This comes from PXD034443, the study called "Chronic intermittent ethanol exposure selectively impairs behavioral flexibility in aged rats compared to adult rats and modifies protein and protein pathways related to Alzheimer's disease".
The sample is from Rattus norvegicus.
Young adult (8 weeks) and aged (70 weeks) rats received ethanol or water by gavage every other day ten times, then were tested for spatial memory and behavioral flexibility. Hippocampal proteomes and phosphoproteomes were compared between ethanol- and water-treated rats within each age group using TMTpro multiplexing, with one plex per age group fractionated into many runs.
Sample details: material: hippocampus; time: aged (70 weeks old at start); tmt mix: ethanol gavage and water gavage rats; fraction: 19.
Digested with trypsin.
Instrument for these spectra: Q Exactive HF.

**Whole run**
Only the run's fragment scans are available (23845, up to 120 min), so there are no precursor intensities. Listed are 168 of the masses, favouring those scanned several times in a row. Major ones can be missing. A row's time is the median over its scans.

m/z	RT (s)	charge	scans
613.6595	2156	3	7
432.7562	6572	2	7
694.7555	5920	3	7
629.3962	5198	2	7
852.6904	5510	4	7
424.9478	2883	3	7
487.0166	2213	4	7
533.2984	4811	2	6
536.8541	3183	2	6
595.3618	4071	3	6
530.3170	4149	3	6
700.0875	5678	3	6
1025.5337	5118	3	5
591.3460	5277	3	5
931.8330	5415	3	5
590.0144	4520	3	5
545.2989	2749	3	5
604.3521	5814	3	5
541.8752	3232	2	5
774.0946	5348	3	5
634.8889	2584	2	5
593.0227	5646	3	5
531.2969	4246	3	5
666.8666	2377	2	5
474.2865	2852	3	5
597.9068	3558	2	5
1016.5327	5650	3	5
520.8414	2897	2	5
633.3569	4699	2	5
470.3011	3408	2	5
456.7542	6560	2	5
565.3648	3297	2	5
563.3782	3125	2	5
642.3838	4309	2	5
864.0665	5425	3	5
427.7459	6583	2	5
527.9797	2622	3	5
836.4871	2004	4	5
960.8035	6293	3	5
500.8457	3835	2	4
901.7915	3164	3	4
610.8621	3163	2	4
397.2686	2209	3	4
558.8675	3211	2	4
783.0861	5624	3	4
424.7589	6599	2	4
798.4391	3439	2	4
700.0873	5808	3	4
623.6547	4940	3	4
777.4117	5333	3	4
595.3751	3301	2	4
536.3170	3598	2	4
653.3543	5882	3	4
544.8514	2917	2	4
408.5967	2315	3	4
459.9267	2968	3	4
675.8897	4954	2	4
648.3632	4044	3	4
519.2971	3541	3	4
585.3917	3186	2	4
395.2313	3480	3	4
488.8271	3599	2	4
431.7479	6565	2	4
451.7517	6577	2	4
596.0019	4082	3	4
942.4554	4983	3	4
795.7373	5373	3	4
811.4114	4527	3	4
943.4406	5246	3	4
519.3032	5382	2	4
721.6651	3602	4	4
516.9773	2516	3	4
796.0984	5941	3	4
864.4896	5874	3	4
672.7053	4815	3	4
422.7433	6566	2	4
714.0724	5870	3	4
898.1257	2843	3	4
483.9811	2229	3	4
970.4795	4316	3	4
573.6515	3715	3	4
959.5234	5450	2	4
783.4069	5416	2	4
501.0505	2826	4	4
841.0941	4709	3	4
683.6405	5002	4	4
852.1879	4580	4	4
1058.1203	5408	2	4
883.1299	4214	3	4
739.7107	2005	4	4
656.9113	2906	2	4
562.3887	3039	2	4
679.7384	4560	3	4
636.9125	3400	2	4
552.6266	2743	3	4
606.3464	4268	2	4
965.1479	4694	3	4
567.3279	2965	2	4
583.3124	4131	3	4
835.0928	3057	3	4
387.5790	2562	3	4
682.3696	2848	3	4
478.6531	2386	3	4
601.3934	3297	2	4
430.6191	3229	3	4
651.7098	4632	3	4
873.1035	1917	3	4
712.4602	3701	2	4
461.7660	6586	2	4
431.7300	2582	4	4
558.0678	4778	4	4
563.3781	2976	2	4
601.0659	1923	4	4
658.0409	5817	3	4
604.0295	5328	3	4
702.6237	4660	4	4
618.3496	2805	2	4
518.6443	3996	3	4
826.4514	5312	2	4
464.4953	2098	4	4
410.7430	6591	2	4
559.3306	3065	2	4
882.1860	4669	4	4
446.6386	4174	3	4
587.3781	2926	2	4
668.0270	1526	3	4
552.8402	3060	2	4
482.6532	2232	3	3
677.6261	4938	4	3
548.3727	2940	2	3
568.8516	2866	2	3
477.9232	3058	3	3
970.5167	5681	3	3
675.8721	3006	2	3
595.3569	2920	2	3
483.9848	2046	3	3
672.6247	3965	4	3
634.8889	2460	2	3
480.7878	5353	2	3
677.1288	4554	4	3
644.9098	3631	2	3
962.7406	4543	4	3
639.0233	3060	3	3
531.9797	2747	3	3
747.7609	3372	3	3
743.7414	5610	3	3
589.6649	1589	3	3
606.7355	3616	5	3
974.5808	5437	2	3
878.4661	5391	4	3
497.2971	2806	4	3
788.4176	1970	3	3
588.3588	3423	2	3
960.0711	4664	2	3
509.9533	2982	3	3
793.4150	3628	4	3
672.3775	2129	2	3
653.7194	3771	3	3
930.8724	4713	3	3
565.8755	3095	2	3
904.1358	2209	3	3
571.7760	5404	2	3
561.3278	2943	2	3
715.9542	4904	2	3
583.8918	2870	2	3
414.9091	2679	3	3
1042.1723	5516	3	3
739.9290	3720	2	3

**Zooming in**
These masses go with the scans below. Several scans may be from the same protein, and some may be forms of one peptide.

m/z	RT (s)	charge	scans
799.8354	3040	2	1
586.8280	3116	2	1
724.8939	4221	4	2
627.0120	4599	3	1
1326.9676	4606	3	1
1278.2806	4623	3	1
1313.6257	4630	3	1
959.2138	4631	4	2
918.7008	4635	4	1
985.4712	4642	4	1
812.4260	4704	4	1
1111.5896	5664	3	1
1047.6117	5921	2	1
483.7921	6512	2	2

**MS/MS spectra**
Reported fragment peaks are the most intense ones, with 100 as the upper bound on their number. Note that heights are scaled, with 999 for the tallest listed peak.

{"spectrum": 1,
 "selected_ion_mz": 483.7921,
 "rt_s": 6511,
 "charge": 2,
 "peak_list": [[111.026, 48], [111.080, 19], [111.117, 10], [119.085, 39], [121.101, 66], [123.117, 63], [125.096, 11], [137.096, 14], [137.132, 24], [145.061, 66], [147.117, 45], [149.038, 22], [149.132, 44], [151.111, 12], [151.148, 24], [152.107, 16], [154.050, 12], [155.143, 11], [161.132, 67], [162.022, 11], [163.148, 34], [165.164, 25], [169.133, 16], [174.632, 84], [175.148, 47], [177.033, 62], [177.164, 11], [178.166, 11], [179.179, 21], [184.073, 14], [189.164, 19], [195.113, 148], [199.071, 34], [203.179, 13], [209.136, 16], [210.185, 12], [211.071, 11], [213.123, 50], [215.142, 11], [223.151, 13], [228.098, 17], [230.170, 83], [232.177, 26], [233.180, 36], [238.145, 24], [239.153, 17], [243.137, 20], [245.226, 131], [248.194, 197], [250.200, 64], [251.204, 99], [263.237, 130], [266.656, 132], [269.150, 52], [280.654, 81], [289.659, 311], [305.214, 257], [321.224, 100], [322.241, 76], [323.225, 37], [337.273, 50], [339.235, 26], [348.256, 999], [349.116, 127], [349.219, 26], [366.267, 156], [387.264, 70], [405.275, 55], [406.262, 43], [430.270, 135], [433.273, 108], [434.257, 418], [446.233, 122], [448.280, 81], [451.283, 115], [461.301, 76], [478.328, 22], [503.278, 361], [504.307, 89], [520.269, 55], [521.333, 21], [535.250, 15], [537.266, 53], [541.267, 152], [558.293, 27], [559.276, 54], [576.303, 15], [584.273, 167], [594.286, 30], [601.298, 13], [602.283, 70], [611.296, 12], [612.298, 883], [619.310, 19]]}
Candidate: none found

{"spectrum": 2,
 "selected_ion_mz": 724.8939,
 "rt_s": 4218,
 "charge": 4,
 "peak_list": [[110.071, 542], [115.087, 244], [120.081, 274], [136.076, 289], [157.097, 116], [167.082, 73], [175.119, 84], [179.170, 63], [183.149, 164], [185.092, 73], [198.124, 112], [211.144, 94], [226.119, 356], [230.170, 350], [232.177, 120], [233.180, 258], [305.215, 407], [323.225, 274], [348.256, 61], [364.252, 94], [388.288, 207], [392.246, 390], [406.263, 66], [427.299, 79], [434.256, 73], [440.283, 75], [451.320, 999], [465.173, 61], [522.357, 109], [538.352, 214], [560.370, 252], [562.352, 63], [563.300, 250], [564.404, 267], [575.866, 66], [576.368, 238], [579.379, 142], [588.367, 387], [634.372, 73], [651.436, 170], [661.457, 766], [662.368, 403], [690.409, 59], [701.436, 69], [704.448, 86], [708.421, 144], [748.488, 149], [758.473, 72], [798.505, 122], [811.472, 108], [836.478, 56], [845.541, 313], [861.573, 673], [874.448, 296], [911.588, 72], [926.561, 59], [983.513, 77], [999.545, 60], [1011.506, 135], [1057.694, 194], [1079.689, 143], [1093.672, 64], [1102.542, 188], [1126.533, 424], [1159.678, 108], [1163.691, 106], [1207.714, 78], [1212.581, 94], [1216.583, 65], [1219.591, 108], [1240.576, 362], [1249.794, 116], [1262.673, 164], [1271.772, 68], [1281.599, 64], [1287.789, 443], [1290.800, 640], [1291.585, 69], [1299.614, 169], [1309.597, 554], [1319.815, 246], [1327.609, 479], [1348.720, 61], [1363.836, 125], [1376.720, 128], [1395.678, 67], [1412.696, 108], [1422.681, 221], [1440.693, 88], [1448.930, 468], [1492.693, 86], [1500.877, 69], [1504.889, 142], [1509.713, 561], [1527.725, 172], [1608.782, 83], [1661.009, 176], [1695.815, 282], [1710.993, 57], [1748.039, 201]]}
Candidate: (tmtpro)-EEVPDHDNSLSVSIPQPSPLK(tmtpro) (0.99)
Source protein: Aggrecan core protein (Acan, P07897)
Annotation: [(110.071, "immonium H"), (305.215, "whole tag"), (406.263, "a1"), (434.256, "b1"), (451.320, "y1"), (465.173, "int. PDHD"), (563.300, "b2"), (564.404, "y2"), (634.372, "a3"), (661.457, "y3"), (662.368, "b3"), (748.488, "y4"), (845.541, "y5"), (874.448, "b5"), (983.513, "a6"), (1011.506, "b6"), (1126.533, "b7"), (1212.581, "a8"), (1240.576, "b8"), (1299.614, "a9"), (1309.597, "b9-H2O"), (1327.609, "b9"), (1412.696, "a10"), (1422.681, "b10-H2O"), (1440.693, "b10"), (1509.713, "b11-H2O"), (1527.725, "b11"), (1608.782, "b12-H2O"), (1695.815, "b13-H2O")]

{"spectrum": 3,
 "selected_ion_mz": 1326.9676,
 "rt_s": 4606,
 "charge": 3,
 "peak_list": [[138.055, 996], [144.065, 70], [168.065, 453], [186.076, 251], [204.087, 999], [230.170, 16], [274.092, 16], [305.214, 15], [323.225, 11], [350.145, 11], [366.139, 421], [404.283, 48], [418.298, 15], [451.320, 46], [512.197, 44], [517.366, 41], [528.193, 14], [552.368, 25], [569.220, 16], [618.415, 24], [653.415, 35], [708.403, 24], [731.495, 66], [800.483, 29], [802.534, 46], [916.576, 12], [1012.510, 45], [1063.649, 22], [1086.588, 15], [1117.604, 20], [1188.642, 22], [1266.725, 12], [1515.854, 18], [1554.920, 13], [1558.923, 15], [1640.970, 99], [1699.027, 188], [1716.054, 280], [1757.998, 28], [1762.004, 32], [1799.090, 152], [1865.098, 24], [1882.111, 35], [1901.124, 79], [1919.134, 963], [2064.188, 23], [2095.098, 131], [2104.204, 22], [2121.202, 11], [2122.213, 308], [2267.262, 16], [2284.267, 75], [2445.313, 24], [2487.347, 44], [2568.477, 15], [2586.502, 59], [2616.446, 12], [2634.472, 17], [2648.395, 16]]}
Candidate: (tmtpro)-VLTLANFTTK(tmtpro), glycosylated (about 2263 Da of glycan, composition uncertain) (0.90)
Source protein: Thy-1 membrane glycoprotein (Thy1, P01830)
Annotation: [(138.055, "ox HexNAc fragment"), (144.065, "ox HexNAc fragment"), (168.065, "ox HexNAc-2H2O"), (186.076, "ox HexNAc-H2O"), (204.087, "ox HexNAc"), (274.092, "ox NeuAc-H2O"), (305.214, "whole tag"), (366.139, "ox HexHexNAc"), (404.283, "b1"), (451.320, "y1"), (512.197, "ox HexHexNAcFuc"), (517.366, "b2"), (528.193, "ox Hex2HexNAc"), (552.368, "y2"), (618.415, "b3"), (653.415, "y3"), (731.495, "b4"), (800.483, "y4"), (802.534, "b5"), (916.576, "b6"), (1063.649, "b7"), (1716.054, "Y0"), (1919.134, "Y1"), (2122.213, "Y2"), (2284.267, "Y3")]

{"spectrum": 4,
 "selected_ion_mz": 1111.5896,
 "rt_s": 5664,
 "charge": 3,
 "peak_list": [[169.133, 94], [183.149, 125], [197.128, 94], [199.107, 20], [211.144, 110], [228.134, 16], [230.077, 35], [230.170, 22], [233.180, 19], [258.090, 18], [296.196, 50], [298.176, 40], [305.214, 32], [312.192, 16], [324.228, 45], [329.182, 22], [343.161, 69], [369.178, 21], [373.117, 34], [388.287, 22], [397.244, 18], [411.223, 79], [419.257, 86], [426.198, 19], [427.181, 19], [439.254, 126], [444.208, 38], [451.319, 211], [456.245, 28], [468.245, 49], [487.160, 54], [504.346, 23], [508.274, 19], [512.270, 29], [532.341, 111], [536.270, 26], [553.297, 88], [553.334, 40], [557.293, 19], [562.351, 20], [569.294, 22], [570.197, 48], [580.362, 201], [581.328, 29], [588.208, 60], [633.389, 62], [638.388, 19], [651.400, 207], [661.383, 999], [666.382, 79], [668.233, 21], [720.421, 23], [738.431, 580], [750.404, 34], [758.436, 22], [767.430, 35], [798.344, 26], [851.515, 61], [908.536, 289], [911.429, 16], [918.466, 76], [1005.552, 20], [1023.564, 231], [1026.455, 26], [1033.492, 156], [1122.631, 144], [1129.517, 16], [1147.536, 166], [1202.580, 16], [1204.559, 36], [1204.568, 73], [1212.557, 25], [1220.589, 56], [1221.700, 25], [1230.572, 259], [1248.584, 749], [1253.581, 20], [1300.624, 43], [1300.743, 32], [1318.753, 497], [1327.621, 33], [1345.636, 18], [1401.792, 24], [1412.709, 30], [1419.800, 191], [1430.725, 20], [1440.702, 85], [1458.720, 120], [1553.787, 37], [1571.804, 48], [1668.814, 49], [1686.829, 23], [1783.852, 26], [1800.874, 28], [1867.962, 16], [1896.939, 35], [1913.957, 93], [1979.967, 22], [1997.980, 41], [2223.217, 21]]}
Candidate: (tmtpro)-NLEPC(cam)DNTPIIDNITPVVDGISAEK(tmtpro) (0.99)
Source protein: Kinesin heavy chain isoform 5C (Kif5c, P56536)
Annotation: [(169.133, "int. PV-CO"), (183.149, "int. PI-CO"), (197.128, "int. PV"), (199.107, "int. TP"), (211.144, "int. PI"), (228.134, "int. NI"), (230.077, "int. DN"), (258.090, "int. PC(cam)"), (296.196, "int. PVV"), (298.176, "int. TPV"), (305.214, "whole tag"), (312.192, "int. TPI"), (324.228, "int. PII"), (329.182, "int. NIT"), (343.161, "int. IDN"), (373.117, "int. PC(cam)D"), (397.244, "int. TPVV"), (411.223, "int. PVVD"), (419.257, "b1"), (439.254, "int. PIID"), (444.208, "int. DNIT"), (451.319, "y1"), (456.245, "int. IIDN"), (468.245, "int. PVVDG"), (487.160, "int. PC(cam)DN"), (504.346, "a2"), (532.341, "b2"), (553.297, "int. PIIDN"), (562.351, "y2-H2O"), (580.362, "y2"), (581.328, "int. PVVDGI"), (588.208, "int. PC(cam)DNT"), (633.389, "a3"), (651.400, "y3"), (661.383, "b3"), (666.382, "int. PIIDNI"), (720.421, "y4-H2O"), (738.431, "y4"), (758.436, "b4"), (851.515, "y5"), (908.536, "y6"), (918.466, "b5"), (1005.552, "y7-H2O"), (1023.564, "y7"), (1033.492, "b6"), (1122.631, "y8"), (1129.517, "b7-H2O"), (1147.536, "b7"), (1220.589, "a8"), (1221.700, "y9"), (1230.572, "b8-H2O"), (1248.584, "b8"), (1300.743, "y10-H2O"), (1318.753, "y10"), (1327.621, "b9-H2O"), (1345.636, "b9"), (1401.792, "y11-H2O"), (1419.800, "y11"), (1430.725, "a10"), (1440.702, "b10-H2O"), (1458.720, "b10"), (1553.787, "b11-H2O"), (1571.804, "b11"), (1668.814, "b12-H2O"), (1686.829, "b12"), (1783.852, "b13-NH3"), (1800.874, "b13"), (1896.939, "b14-NH3"), (1913.957, "b14"), (1997.980, "b15-NH3")]

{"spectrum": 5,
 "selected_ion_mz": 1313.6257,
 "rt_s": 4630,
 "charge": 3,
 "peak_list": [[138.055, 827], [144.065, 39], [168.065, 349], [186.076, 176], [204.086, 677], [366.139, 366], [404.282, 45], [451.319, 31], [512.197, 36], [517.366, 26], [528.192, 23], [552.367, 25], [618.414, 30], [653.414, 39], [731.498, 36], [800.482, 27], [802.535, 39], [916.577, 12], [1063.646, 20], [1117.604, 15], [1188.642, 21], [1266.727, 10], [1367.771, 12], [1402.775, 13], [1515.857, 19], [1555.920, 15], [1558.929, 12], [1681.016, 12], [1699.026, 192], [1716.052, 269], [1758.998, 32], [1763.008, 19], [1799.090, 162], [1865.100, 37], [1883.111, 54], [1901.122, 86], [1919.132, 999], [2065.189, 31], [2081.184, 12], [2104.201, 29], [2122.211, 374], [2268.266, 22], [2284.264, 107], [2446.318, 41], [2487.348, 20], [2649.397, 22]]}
Candidate: (tmtpro)-VLTLANFTTK(tmtpro) carrying about 2223 Da of N-glycan of unsettled composition (0.90)
Source protein: Thy-1 membrane glycoprotein (Thy1, P01830)
Annotation: [(138.055, "ox HexNAc fragment"), (144.065, "ox HexNAc fragment"), (168.065, "ox HexNAc-2H2O"), (186.076, "ox HexNAc-H2O"), (204.086, "ox HexNAc"), (366.139, "ox HexHexNAc"), (404.282, "b1"), (451.319, "y1"), (512.197, "ox HexHexNAcFuc"), (517.366, "b2"), (528.192, "ox Hex2HexNAc"), (552.367, "y2"), (618.414, "b3"), (653.414, "y3"), (731.498, "b4"), (800.482, "y4"), (802.535, "b5"), (916.577, "b6"), (1063.646, "b7"), (1716.052, "Y0"), (1919.132, "Y1"), (2065.189, "Y1+Fuc"), (2122.211, "Y2"), (2268.266, "Y2+Fuc"), (2284.264, "Y3"), (2446.318, "Y4")]

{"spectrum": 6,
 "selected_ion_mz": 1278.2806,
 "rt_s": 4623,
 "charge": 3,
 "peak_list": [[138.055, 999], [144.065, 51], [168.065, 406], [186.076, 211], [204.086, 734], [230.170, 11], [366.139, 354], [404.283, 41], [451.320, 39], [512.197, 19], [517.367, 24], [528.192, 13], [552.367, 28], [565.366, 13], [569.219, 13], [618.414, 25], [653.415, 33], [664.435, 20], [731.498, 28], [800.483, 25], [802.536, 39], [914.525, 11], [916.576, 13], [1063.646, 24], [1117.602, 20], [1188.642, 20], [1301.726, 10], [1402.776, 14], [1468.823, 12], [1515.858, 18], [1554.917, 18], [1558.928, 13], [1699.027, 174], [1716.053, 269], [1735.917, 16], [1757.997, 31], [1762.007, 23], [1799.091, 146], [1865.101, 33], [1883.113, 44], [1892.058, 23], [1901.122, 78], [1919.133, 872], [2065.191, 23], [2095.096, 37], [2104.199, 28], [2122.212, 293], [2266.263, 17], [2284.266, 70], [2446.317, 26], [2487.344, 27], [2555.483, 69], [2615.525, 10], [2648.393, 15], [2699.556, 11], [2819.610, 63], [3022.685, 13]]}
Candidate: (tmtpro)-VLTLANFTTK(tmtpro) with an N-glycan of about 2117 Da, composition not settled (0.90)
Source protein: Thy-1 membrane glycoprotein (Thy1, P01830)
Annotation: [(138.055, "ox HexNAc fragment"), (144.065, "ox HexNAc fragment"), (168.065, "ox HexNAc-2H2O"), (186.076, "ox HexNAc-H2O"), (204.086, "ox HexNAc"), (366.139, "ox HexHexNAc"), (404.283, "b1"), (451.320, "y1"), (517.367, "b2"), (528.192, "ox Hex2HexNAc"), (552.367, "y2"), (618.414, "b3"), (653.415, "y3"), (731.498, "b4"), (800.483, "y4"), (802.536, "b5"), (914.525, "y5"), (916.576, "b6"), (1063.646, "b7"), (1716.053, "Y0"), (1919.133, "Y1"), (2122.212, "Y2"), (2284.266, "Y3"), (2446.317, "Y4")]

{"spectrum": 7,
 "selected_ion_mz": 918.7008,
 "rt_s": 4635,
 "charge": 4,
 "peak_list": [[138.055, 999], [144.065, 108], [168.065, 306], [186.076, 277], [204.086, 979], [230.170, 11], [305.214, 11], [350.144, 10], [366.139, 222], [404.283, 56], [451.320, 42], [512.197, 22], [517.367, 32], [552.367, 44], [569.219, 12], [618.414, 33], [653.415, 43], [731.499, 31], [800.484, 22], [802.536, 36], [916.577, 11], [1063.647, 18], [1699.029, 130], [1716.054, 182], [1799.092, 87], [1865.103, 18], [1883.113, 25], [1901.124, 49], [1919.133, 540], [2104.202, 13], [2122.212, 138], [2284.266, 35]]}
Candidate: (tmtpro)-VLTLANFTTK(tmtpro) with an N-glycan of about 1956 Da, composition not settled (0.90)
Source protein: Thy-1 membrane glycoprotein (Thy1, P01830)
Annotation: [(138.055, "ox HexNAc fragment"), (144.065, "ox HexNAc fragment"), (168.065, "ox HexNAc-2H2O"), (186.076, "ox HexNAc-H2O"), (204.086, "ox HexNAc"), (305.214, "whole tag"), (366.139, "ox HexHexNAc"), (404.283, "b1"), (451.320, "y1"), (512.197, "ox HexHexNAcFuc"), (517.367, "b2"), (552.367, "y2"), (618.414, "b3"), (653.415, "y3"), (731.499, "b4"), (800.484, "y4"), (802.536, "b5"), (916.577, "b6"), (1063.647, "b7"), (1716.054, "Y0"), (1919.133, "Y1"), (2122.212, "Y2"), (2284.266, "Y3")]

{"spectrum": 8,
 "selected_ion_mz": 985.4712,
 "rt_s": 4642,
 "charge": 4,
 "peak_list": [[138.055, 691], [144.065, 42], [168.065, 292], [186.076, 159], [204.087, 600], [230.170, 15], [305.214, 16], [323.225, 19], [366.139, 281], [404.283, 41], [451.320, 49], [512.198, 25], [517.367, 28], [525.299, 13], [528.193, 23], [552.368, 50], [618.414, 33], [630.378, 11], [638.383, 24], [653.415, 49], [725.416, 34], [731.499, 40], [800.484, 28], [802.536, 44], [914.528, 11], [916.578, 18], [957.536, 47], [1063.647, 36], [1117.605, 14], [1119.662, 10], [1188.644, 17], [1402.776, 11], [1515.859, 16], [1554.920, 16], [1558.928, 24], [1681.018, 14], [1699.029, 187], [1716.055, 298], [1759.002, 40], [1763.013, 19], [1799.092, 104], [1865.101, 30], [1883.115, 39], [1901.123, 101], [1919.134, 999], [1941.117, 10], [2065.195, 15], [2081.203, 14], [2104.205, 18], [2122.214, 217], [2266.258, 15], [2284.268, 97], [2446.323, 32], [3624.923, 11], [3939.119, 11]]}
Candidate: (tmtpro)-VLTLANFTTK(tmtpro) plus an N-glycan near 2223 Da; its composition is open (0.90)
Source protein: Thy-1 membrane glycoprotein (Thy1, P01830)
Annotation: [(138.055, "ox HexNAc fragment"), (144.065, "ox HexNAc fragment"), (168.065, "ox HexNAc-2H2O"), (186.076, "ox HexNAc-H2O"), (204.087, "ox HexNAc"), (305.214, "whole tag"), (366.139, "ox HexHexNAc"), (404.283, "b1"), (451.320, "y1"), (512.198, "ox HexHexNAcFuc"), (517.367, "b2"), (528.193, "ox Hex2HexNAc"), (552.368, "y2"), (618.414, "b3"), (653.415, "y3"), (731.499, "b4"), (800.484, "y4"), (802.536, "b5"), (914.528, "y5"), (916.578, "b6"), (1063.647, "b7"), (1716.055, "Y0"), (1919.134, "Y1"), (2065.195, "Y1+Fuc"), (2122.214, "Y2"), (2284.268, "Y3"), (2446.323, "Y4")]

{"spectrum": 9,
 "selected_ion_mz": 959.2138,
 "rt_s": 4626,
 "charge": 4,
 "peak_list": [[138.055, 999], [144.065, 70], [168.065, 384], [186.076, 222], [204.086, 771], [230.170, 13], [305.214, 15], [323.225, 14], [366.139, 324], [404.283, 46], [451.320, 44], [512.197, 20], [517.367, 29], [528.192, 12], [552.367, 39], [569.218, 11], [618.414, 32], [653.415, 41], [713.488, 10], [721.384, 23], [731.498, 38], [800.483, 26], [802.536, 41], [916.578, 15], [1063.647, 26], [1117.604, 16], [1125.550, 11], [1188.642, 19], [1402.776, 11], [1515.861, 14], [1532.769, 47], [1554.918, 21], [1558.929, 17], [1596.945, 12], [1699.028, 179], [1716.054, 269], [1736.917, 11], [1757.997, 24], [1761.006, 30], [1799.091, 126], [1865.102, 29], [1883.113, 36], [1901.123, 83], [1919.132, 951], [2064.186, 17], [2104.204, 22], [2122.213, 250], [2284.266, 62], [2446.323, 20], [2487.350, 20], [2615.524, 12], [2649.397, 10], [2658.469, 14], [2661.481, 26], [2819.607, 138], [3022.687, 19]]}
Candidate: (tmtpro)-VLTLANFTTK(tmtpro) with an N-glycan of about 2118 Da, composition not settled (0.90)
Source protein: Thy-1 membrane glycoprotein (Thy1, P01830)
Annotation: [(138.055, "ox HexNAc fragment"), (144.065, "ox HexNAc fragment"), (168.065, "ox HexNAc-2H2O"), (186.076, "ox HexNAc-H2O"), (204.086, "ox HexNAc"), (305.214, "whole tag"), (366.139, "ox HexHexNAc"), (404.283, "b1"), (451.320, "y1"), (512.197, "ox HexHexNAcFuc"), (517.367, "b2"), (528.192, "ox Hex2HexNAc"), (552.367, "y2"), (618.414, "b3"), (653.415, "y3"), (713.488, "b4-H2O"), (731.498, "b4"), (800.483, "y4"), (802.536, "b5"), (916.578, "b6"), (1063.647, "b7"), (1716.054, "Y0"), (1919.132, "Y1"), (2122.213, "Y2"), (2284.266, "Y3"), (2446.323, "Y4")]

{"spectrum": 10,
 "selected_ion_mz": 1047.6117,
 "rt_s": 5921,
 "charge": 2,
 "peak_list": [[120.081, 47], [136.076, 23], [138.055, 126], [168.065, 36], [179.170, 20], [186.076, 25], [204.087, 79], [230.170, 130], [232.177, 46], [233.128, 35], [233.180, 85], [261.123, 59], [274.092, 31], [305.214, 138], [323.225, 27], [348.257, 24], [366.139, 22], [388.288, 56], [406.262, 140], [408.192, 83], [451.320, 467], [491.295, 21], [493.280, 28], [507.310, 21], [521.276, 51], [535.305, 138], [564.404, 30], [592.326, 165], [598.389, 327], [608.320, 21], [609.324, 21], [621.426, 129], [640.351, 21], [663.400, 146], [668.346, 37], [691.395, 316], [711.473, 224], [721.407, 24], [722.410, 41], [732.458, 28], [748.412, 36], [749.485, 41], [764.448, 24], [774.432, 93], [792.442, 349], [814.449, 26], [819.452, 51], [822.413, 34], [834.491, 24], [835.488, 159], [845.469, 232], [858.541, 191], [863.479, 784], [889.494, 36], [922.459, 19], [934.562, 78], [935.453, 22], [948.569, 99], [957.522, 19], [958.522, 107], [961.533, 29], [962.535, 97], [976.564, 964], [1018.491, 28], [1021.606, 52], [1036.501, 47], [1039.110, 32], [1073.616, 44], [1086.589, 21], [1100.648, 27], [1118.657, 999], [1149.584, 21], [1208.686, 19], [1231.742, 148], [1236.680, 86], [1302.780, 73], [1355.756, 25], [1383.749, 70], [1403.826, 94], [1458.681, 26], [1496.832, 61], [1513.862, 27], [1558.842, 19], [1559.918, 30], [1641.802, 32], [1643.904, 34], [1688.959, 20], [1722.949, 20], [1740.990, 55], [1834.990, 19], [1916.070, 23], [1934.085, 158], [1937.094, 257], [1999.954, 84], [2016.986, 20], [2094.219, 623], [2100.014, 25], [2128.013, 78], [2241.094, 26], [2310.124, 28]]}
Candidate: (tmtpro)-TEGVTALPYFLFK(tmtpro) (0.99)
Source protein: Ubiquitin-like modifier-activating enzyme ATG7 (Atg7, Q641Y5)
Annotation: [(120.081, "immonium F"), (136.076, "immonium Y"), (233.128, "int. PY-CO"), (261.123, "int. PY"), (305.214, "whole tag"), (406.262, "b1"), (408.192, "int. PYF"), (451.320, "y1"), (507.310, "a2"), (521.276, "int. LPYF"), (535.305, "b2"), (592.326, "b3"), (598.389, "y2"), (663.400, "a4"), (668.346, "int. PYFLF"), (691.395, "b4"), (711.473, "y3"), (764.448, "a5"), (774.432, "b5-H2O"), (792.442, "b5"), (835.488, "a6"), (845.469, "b6-H2O"), (858.541, "y4"), (863.479, "b6"), (948.569, "a7"), (976.564, "b7"), (1021.606, "y5"), (1073.616, "b8"), (1118.657, "y6"), (1208.686, "a9"), (1231.742, "y7"), (1236.680, "b9"), (1302.780, "y8"), (1355.756, "a10"), (1383.749, "b10"), (1403.826, "y9"), (1496.832, "b11"), (1559.918, "y11"), (1643.904, "b12"), (1688.959, "y12"), (2094.219, "parent")]

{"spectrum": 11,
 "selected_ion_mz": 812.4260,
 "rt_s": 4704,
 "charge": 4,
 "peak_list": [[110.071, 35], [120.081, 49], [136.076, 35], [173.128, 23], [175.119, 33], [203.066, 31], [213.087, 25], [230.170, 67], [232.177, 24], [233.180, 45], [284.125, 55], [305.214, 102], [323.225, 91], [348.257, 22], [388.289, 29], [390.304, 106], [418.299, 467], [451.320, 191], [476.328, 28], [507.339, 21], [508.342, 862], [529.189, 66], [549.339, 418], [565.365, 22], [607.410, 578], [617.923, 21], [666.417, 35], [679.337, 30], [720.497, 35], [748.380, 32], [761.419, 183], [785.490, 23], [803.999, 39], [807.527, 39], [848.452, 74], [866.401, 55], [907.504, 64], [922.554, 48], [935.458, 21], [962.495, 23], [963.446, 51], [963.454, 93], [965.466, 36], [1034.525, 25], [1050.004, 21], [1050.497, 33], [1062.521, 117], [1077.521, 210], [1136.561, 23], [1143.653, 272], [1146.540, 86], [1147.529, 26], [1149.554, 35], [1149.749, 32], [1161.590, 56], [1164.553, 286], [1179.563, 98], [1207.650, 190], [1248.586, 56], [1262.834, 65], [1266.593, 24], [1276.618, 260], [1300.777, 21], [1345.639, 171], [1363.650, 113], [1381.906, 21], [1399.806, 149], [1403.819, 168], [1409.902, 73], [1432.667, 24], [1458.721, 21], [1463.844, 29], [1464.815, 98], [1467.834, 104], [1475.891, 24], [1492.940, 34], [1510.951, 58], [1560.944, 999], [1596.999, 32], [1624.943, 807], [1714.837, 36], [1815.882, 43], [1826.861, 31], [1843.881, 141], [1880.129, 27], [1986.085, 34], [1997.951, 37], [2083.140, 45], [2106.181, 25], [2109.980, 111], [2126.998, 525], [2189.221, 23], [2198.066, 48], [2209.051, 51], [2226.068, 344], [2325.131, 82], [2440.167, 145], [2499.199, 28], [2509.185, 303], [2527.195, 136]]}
Candidate: (tmtpro)-IMPDSNDSPPAEREPGEVVDSLVGK(tmtpro) (0.99)
Source protein: Spindlin-1 (Spin1, Q4V8J7)
Annotation: [(203.066, "int. DS"), (213.087, "int. PD"), (284.125, "int. EPG"), (305.214, "whole tag"), (390.304, "a1"), (418.299, "b1"), (451.320, "y1"), (508.342, "y2"), (529.189, "int. PDSND"), (549.339, "b2"), (607.410, "y3"), (720.497, "y4"), (761.419, "b4"), (807.527, "y5"), (848.452, "b5"), (922.554, "y6"), (962.495, "b6"), (1077.521, "b7"), (1136.561, "a8"), (1146.540, "b8-H2O"), (1147.529, "b8-NH3"), (1164.553, "b8"), (1403.819, "y11"), (1714.837, "b13"), (1815.882, "a14"), (1826.861, "b14-NH3"), (1843.881, "b14"), (1986.085, "y16"), (1997.951, "b16"), (2083.140, "y17"), (2109.980, "b17-NH3"), (2126.998, "b17"), (2198.066, "a18"), (2209.051, "b18-NH3"), (2226.068, "b18"), (2325.131, "b19"), (2440.167, "b20"), (2499.199, "a21"), (2509.185, "b21-H2O"), (2527.195, "b21")]

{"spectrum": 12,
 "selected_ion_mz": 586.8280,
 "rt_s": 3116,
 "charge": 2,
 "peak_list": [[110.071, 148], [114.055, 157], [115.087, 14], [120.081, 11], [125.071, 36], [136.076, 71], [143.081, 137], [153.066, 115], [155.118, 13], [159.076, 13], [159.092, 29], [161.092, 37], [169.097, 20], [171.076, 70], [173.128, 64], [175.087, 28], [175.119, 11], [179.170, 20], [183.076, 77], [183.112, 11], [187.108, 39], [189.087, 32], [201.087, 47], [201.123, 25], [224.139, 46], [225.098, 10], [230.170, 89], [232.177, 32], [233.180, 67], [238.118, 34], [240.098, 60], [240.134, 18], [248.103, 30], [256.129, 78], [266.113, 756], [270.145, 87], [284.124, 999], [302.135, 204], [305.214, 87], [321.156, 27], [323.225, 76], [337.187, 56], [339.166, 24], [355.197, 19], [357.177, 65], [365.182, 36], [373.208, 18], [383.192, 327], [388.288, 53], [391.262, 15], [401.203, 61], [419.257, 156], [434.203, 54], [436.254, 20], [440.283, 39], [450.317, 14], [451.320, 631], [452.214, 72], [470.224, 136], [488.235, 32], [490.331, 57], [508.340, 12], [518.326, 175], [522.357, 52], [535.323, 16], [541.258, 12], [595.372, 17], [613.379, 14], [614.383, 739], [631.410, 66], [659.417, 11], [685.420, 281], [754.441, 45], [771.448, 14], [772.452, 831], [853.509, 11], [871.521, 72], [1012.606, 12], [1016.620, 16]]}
Candidate: (ac)-ASTVSAYK(tmtpro) (0.99)
Source protein: Stathmin-3 (Stmn3, Q9JHU6)
Annotation: [(114.055, "b1"), (136.076, "immonium Y"), (159.076, "int. SA"), (161.092, "int. ST-CO"), (169.097, "int. VS-H2O"), (171.076, "int. ST-H2O"), (173.128, "int. TV-CO"), (183.076, "b2-H2O"), (183.112, "int. TV-H2O"), (187.108, "int. VS"), (189.087, "int. ST"), (201.087, "b2"), (201.123, "int. TV"), (284.124, "b3-H2O"), (302.135, "b3"), (305.214, "whole tag"), (373.208, "a4"), (383.192, "b4-H2O"), (401.203, "b4"), (451.320, "y1"), (470.224, "b5-H2O"), (488.235, "b5"), (541.258, "b6-H2O"), (614.383, "y2"), (685.420, "y3"), (754.441, "y4-H2O"), (772.452, "y4"), (853.509, "y5-H2O"), (871.521, "y5")]

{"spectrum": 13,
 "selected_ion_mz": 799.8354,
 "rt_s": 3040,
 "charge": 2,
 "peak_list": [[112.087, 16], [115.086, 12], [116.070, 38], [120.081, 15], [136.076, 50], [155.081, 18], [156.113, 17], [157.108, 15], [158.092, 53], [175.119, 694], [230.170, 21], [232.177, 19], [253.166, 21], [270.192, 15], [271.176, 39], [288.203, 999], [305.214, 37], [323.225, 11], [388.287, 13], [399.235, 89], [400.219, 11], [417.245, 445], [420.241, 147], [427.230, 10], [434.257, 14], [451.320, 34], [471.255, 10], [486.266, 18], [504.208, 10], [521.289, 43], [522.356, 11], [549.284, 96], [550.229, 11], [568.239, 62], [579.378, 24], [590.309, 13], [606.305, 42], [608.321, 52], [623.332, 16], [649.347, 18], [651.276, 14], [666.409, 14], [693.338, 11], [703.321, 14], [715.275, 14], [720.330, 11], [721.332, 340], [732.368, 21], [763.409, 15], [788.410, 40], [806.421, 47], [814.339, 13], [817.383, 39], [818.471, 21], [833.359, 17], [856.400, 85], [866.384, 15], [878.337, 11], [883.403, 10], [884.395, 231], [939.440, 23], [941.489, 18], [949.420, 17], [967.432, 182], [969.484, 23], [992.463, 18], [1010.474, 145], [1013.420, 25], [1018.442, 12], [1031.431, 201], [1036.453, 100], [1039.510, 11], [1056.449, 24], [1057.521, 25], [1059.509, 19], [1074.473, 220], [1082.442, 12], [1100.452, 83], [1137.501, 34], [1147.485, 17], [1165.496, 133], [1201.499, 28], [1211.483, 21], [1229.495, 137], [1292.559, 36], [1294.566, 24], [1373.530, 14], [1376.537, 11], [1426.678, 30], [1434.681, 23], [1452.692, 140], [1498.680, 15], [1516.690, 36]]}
Candidate: (tmtpro)-DEGDYM(ox)C(triox)ELR (0.90)
Source protein: Thy-1 membrane glycoprotein (Thy1, P01830)
Annotation: [(112.087, "immonium R-NH3"), (136.076, "immonium Y"), (157.108, "y1-H2O"), (158.092, "y1-NH3"), (175.119, "y1"), (270.192, "y2-H2O"), (271.176, "y2-NH3"), (288.203, "y2"), (305.214, "whole tag"), (399.235, "y3-H2O"), (400.219, "y3-NH3"), (417.245, "y3"), (420.241, "b1"), (521.289, "a2"), (549.284, "b2"), (550.229, "y4-H2O"), (568.239, "y4"), (606.305, "b3"), (651.276, "y5-CH4SO"), (693.338, "a4"), (703.321, "b4-H2O"), (715.275, "y5"), (721.332, "b4"), (814.339, "y6-CH4SO"), (856.400, "a5"), (866.384, "b5-H2O"), (878.337, "y6"), (884.395, "b5"), (967.432, "b6-CH4SO"), (1013.420, "b6-H2O"), (1031.431, "b6")]

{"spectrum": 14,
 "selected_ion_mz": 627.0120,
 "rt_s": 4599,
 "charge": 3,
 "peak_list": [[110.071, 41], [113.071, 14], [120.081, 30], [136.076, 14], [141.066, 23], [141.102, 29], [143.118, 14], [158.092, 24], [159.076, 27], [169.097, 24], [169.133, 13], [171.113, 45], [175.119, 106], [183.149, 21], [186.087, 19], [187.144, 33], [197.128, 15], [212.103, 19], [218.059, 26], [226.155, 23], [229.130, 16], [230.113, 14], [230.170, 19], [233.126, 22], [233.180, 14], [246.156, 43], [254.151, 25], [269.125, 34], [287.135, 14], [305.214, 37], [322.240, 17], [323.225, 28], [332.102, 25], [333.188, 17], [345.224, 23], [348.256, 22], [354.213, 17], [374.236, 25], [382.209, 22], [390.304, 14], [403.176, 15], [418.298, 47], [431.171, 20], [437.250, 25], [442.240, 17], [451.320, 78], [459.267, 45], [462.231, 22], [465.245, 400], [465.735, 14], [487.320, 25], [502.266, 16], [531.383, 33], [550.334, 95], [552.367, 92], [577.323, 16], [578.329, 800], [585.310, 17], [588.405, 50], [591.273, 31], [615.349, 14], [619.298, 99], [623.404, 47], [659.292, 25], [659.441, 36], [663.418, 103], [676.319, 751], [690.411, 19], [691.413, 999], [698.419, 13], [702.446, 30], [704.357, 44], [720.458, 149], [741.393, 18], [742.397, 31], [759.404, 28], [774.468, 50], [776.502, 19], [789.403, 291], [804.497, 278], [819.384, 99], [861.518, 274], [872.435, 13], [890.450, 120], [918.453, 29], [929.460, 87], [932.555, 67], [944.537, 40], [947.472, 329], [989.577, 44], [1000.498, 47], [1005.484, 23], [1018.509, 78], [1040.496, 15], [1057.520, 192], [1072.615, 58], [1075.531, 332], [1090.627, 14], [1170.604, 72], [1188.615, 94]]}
Candidate: (tmtpro)-C(cam)LLLGAGTLGC(cam)NVAR (0.99)
Source protein: Ubiquitin-like modifier-activating enzyme ATG7 (Atg7, Q641Y5)
Annotation: [(141.066, "int. GT-H2O"), (143.118, "int. LG-CO"), (158.092, "y1-NH3"), (159.076, "int. GT"), (171.113, "int. LG"), (175.119, "y1"), (186.087, "int. GAG"), (212.103, "int. AGT-H2O"), (218.059, "int. GC(cam)"), (229.130, "y2-NH3"), (230.113, "int. AGT"), (246.156, "y2"), (287.135, "int. GAGT"), (305.214, "whole tag"), (332.102, "int. GC(cam)N"), (345.224, "y3"), (431.171, "int. GC(cam)NV"), (437.250, "a1"), (442.240, "y4-NH3"), (459.267, "y4"), (465.245, "b1"), (550.334, "a2"), (578.329, "b2"), (619.298, "y5"), (659.292, "y6-NH3"), (663.418, "a3"), (676.319, "y6"), (691.413, "b3"), (776.502, "a4"), (789.403, "y7"), (804.497, "b4"), (861.518, "b5"), (872.435, "y8-H2O"), (890.450, "y8"), (929.460, "y9-H2O"), (932.555, "b6"), (947.472, "y9"), (989.577, "b7"), (1000.498, "y10-H2O"), (1018.509, "y10"), (1057.520, "y11-H2O"), (1072.615, "b8-H2O"), (1075.531, "y11"), (1090.627, "b8"), (1170.604, "y12-H2O"), (1188.615, "y12")]

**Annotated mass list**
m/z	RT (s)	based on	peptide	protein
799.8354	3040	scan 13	(tmtpro)-DEGDYM(ox)C(triox)ELR	Thy1
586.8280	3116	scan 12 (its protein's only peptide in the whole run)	(ac)-ASTVSAYK(tmtpro)	Stmn3 (rests on one peptide)
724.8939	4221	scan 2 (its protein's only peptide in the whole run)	(tmtpro)-EEVPDHDNSLSVSIPQPSPLK(tmtpro)	Acan (rests on one peptide)
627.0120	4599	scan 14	(tmtpro)-C(cam)LLLGAGTLGC(cam)NVAR	Atg7
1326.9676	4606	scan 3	(tmtpro)-VLTLANFTTK(tmtpro) with an N-glycan of about 2263 Da, composition not settled	Thy1
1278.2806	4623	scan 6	(tmtpro)-VLTLANFTTK(tmtpro) plus an N-glycan near 2117 Da; its composition is open	Thy1
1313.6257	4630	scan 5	(tmtpro)-VLTLANFTTK(tmtpro) plus an N-glycan near 2223 Da; its composition is open	Thy1
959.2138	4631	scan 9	(tmtpro)-VLTLANFTTK(tmtpro) plus an N-glycan near 2118 Da; its composition is open	Thy1
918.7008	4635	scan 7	(tmtpro)-VLTLANFTTK(tmtpro) carrying about 1956 Da of N-glycan of unsettled composition	Thy1
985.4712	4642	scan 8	(tmtpro)-VLTLANFTTK(tmtpro), glycosylated (about 2223 Da of glycan, composition uncertain)	Thy1
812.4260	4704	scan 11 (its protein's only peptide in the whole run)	(tmtpro)-IMPDSNDSPPAEREPGEVVDSLVGK(tmtpro)	Spin1 (rests on one peptide)
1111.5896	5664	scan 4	(tmtpro)-NLEPC(cam)DNTPIIDNITPVVDGISAEK(tmtpro)	Kif5c
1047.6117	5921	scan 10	(tmtpro)-TEGVTALPYFLFK(tmtpro)	Atg7
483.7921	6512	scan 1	unassigned	-

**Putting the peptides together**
- Scans 3, 5, 6, 7, 8, 9 and 13: 2 peptides of Thy-1 membrane glycoprotein (Thy1, P01830). These scans cover residues 88-107 of its 161 residues.
- Scans 10 and 14: 2 peptides of Ubiquitin-like modifier-activating enzyme ATG7 (Atg7, Q641Y5). These scans cover residues 186-198 and 354-368 of its 698 residues.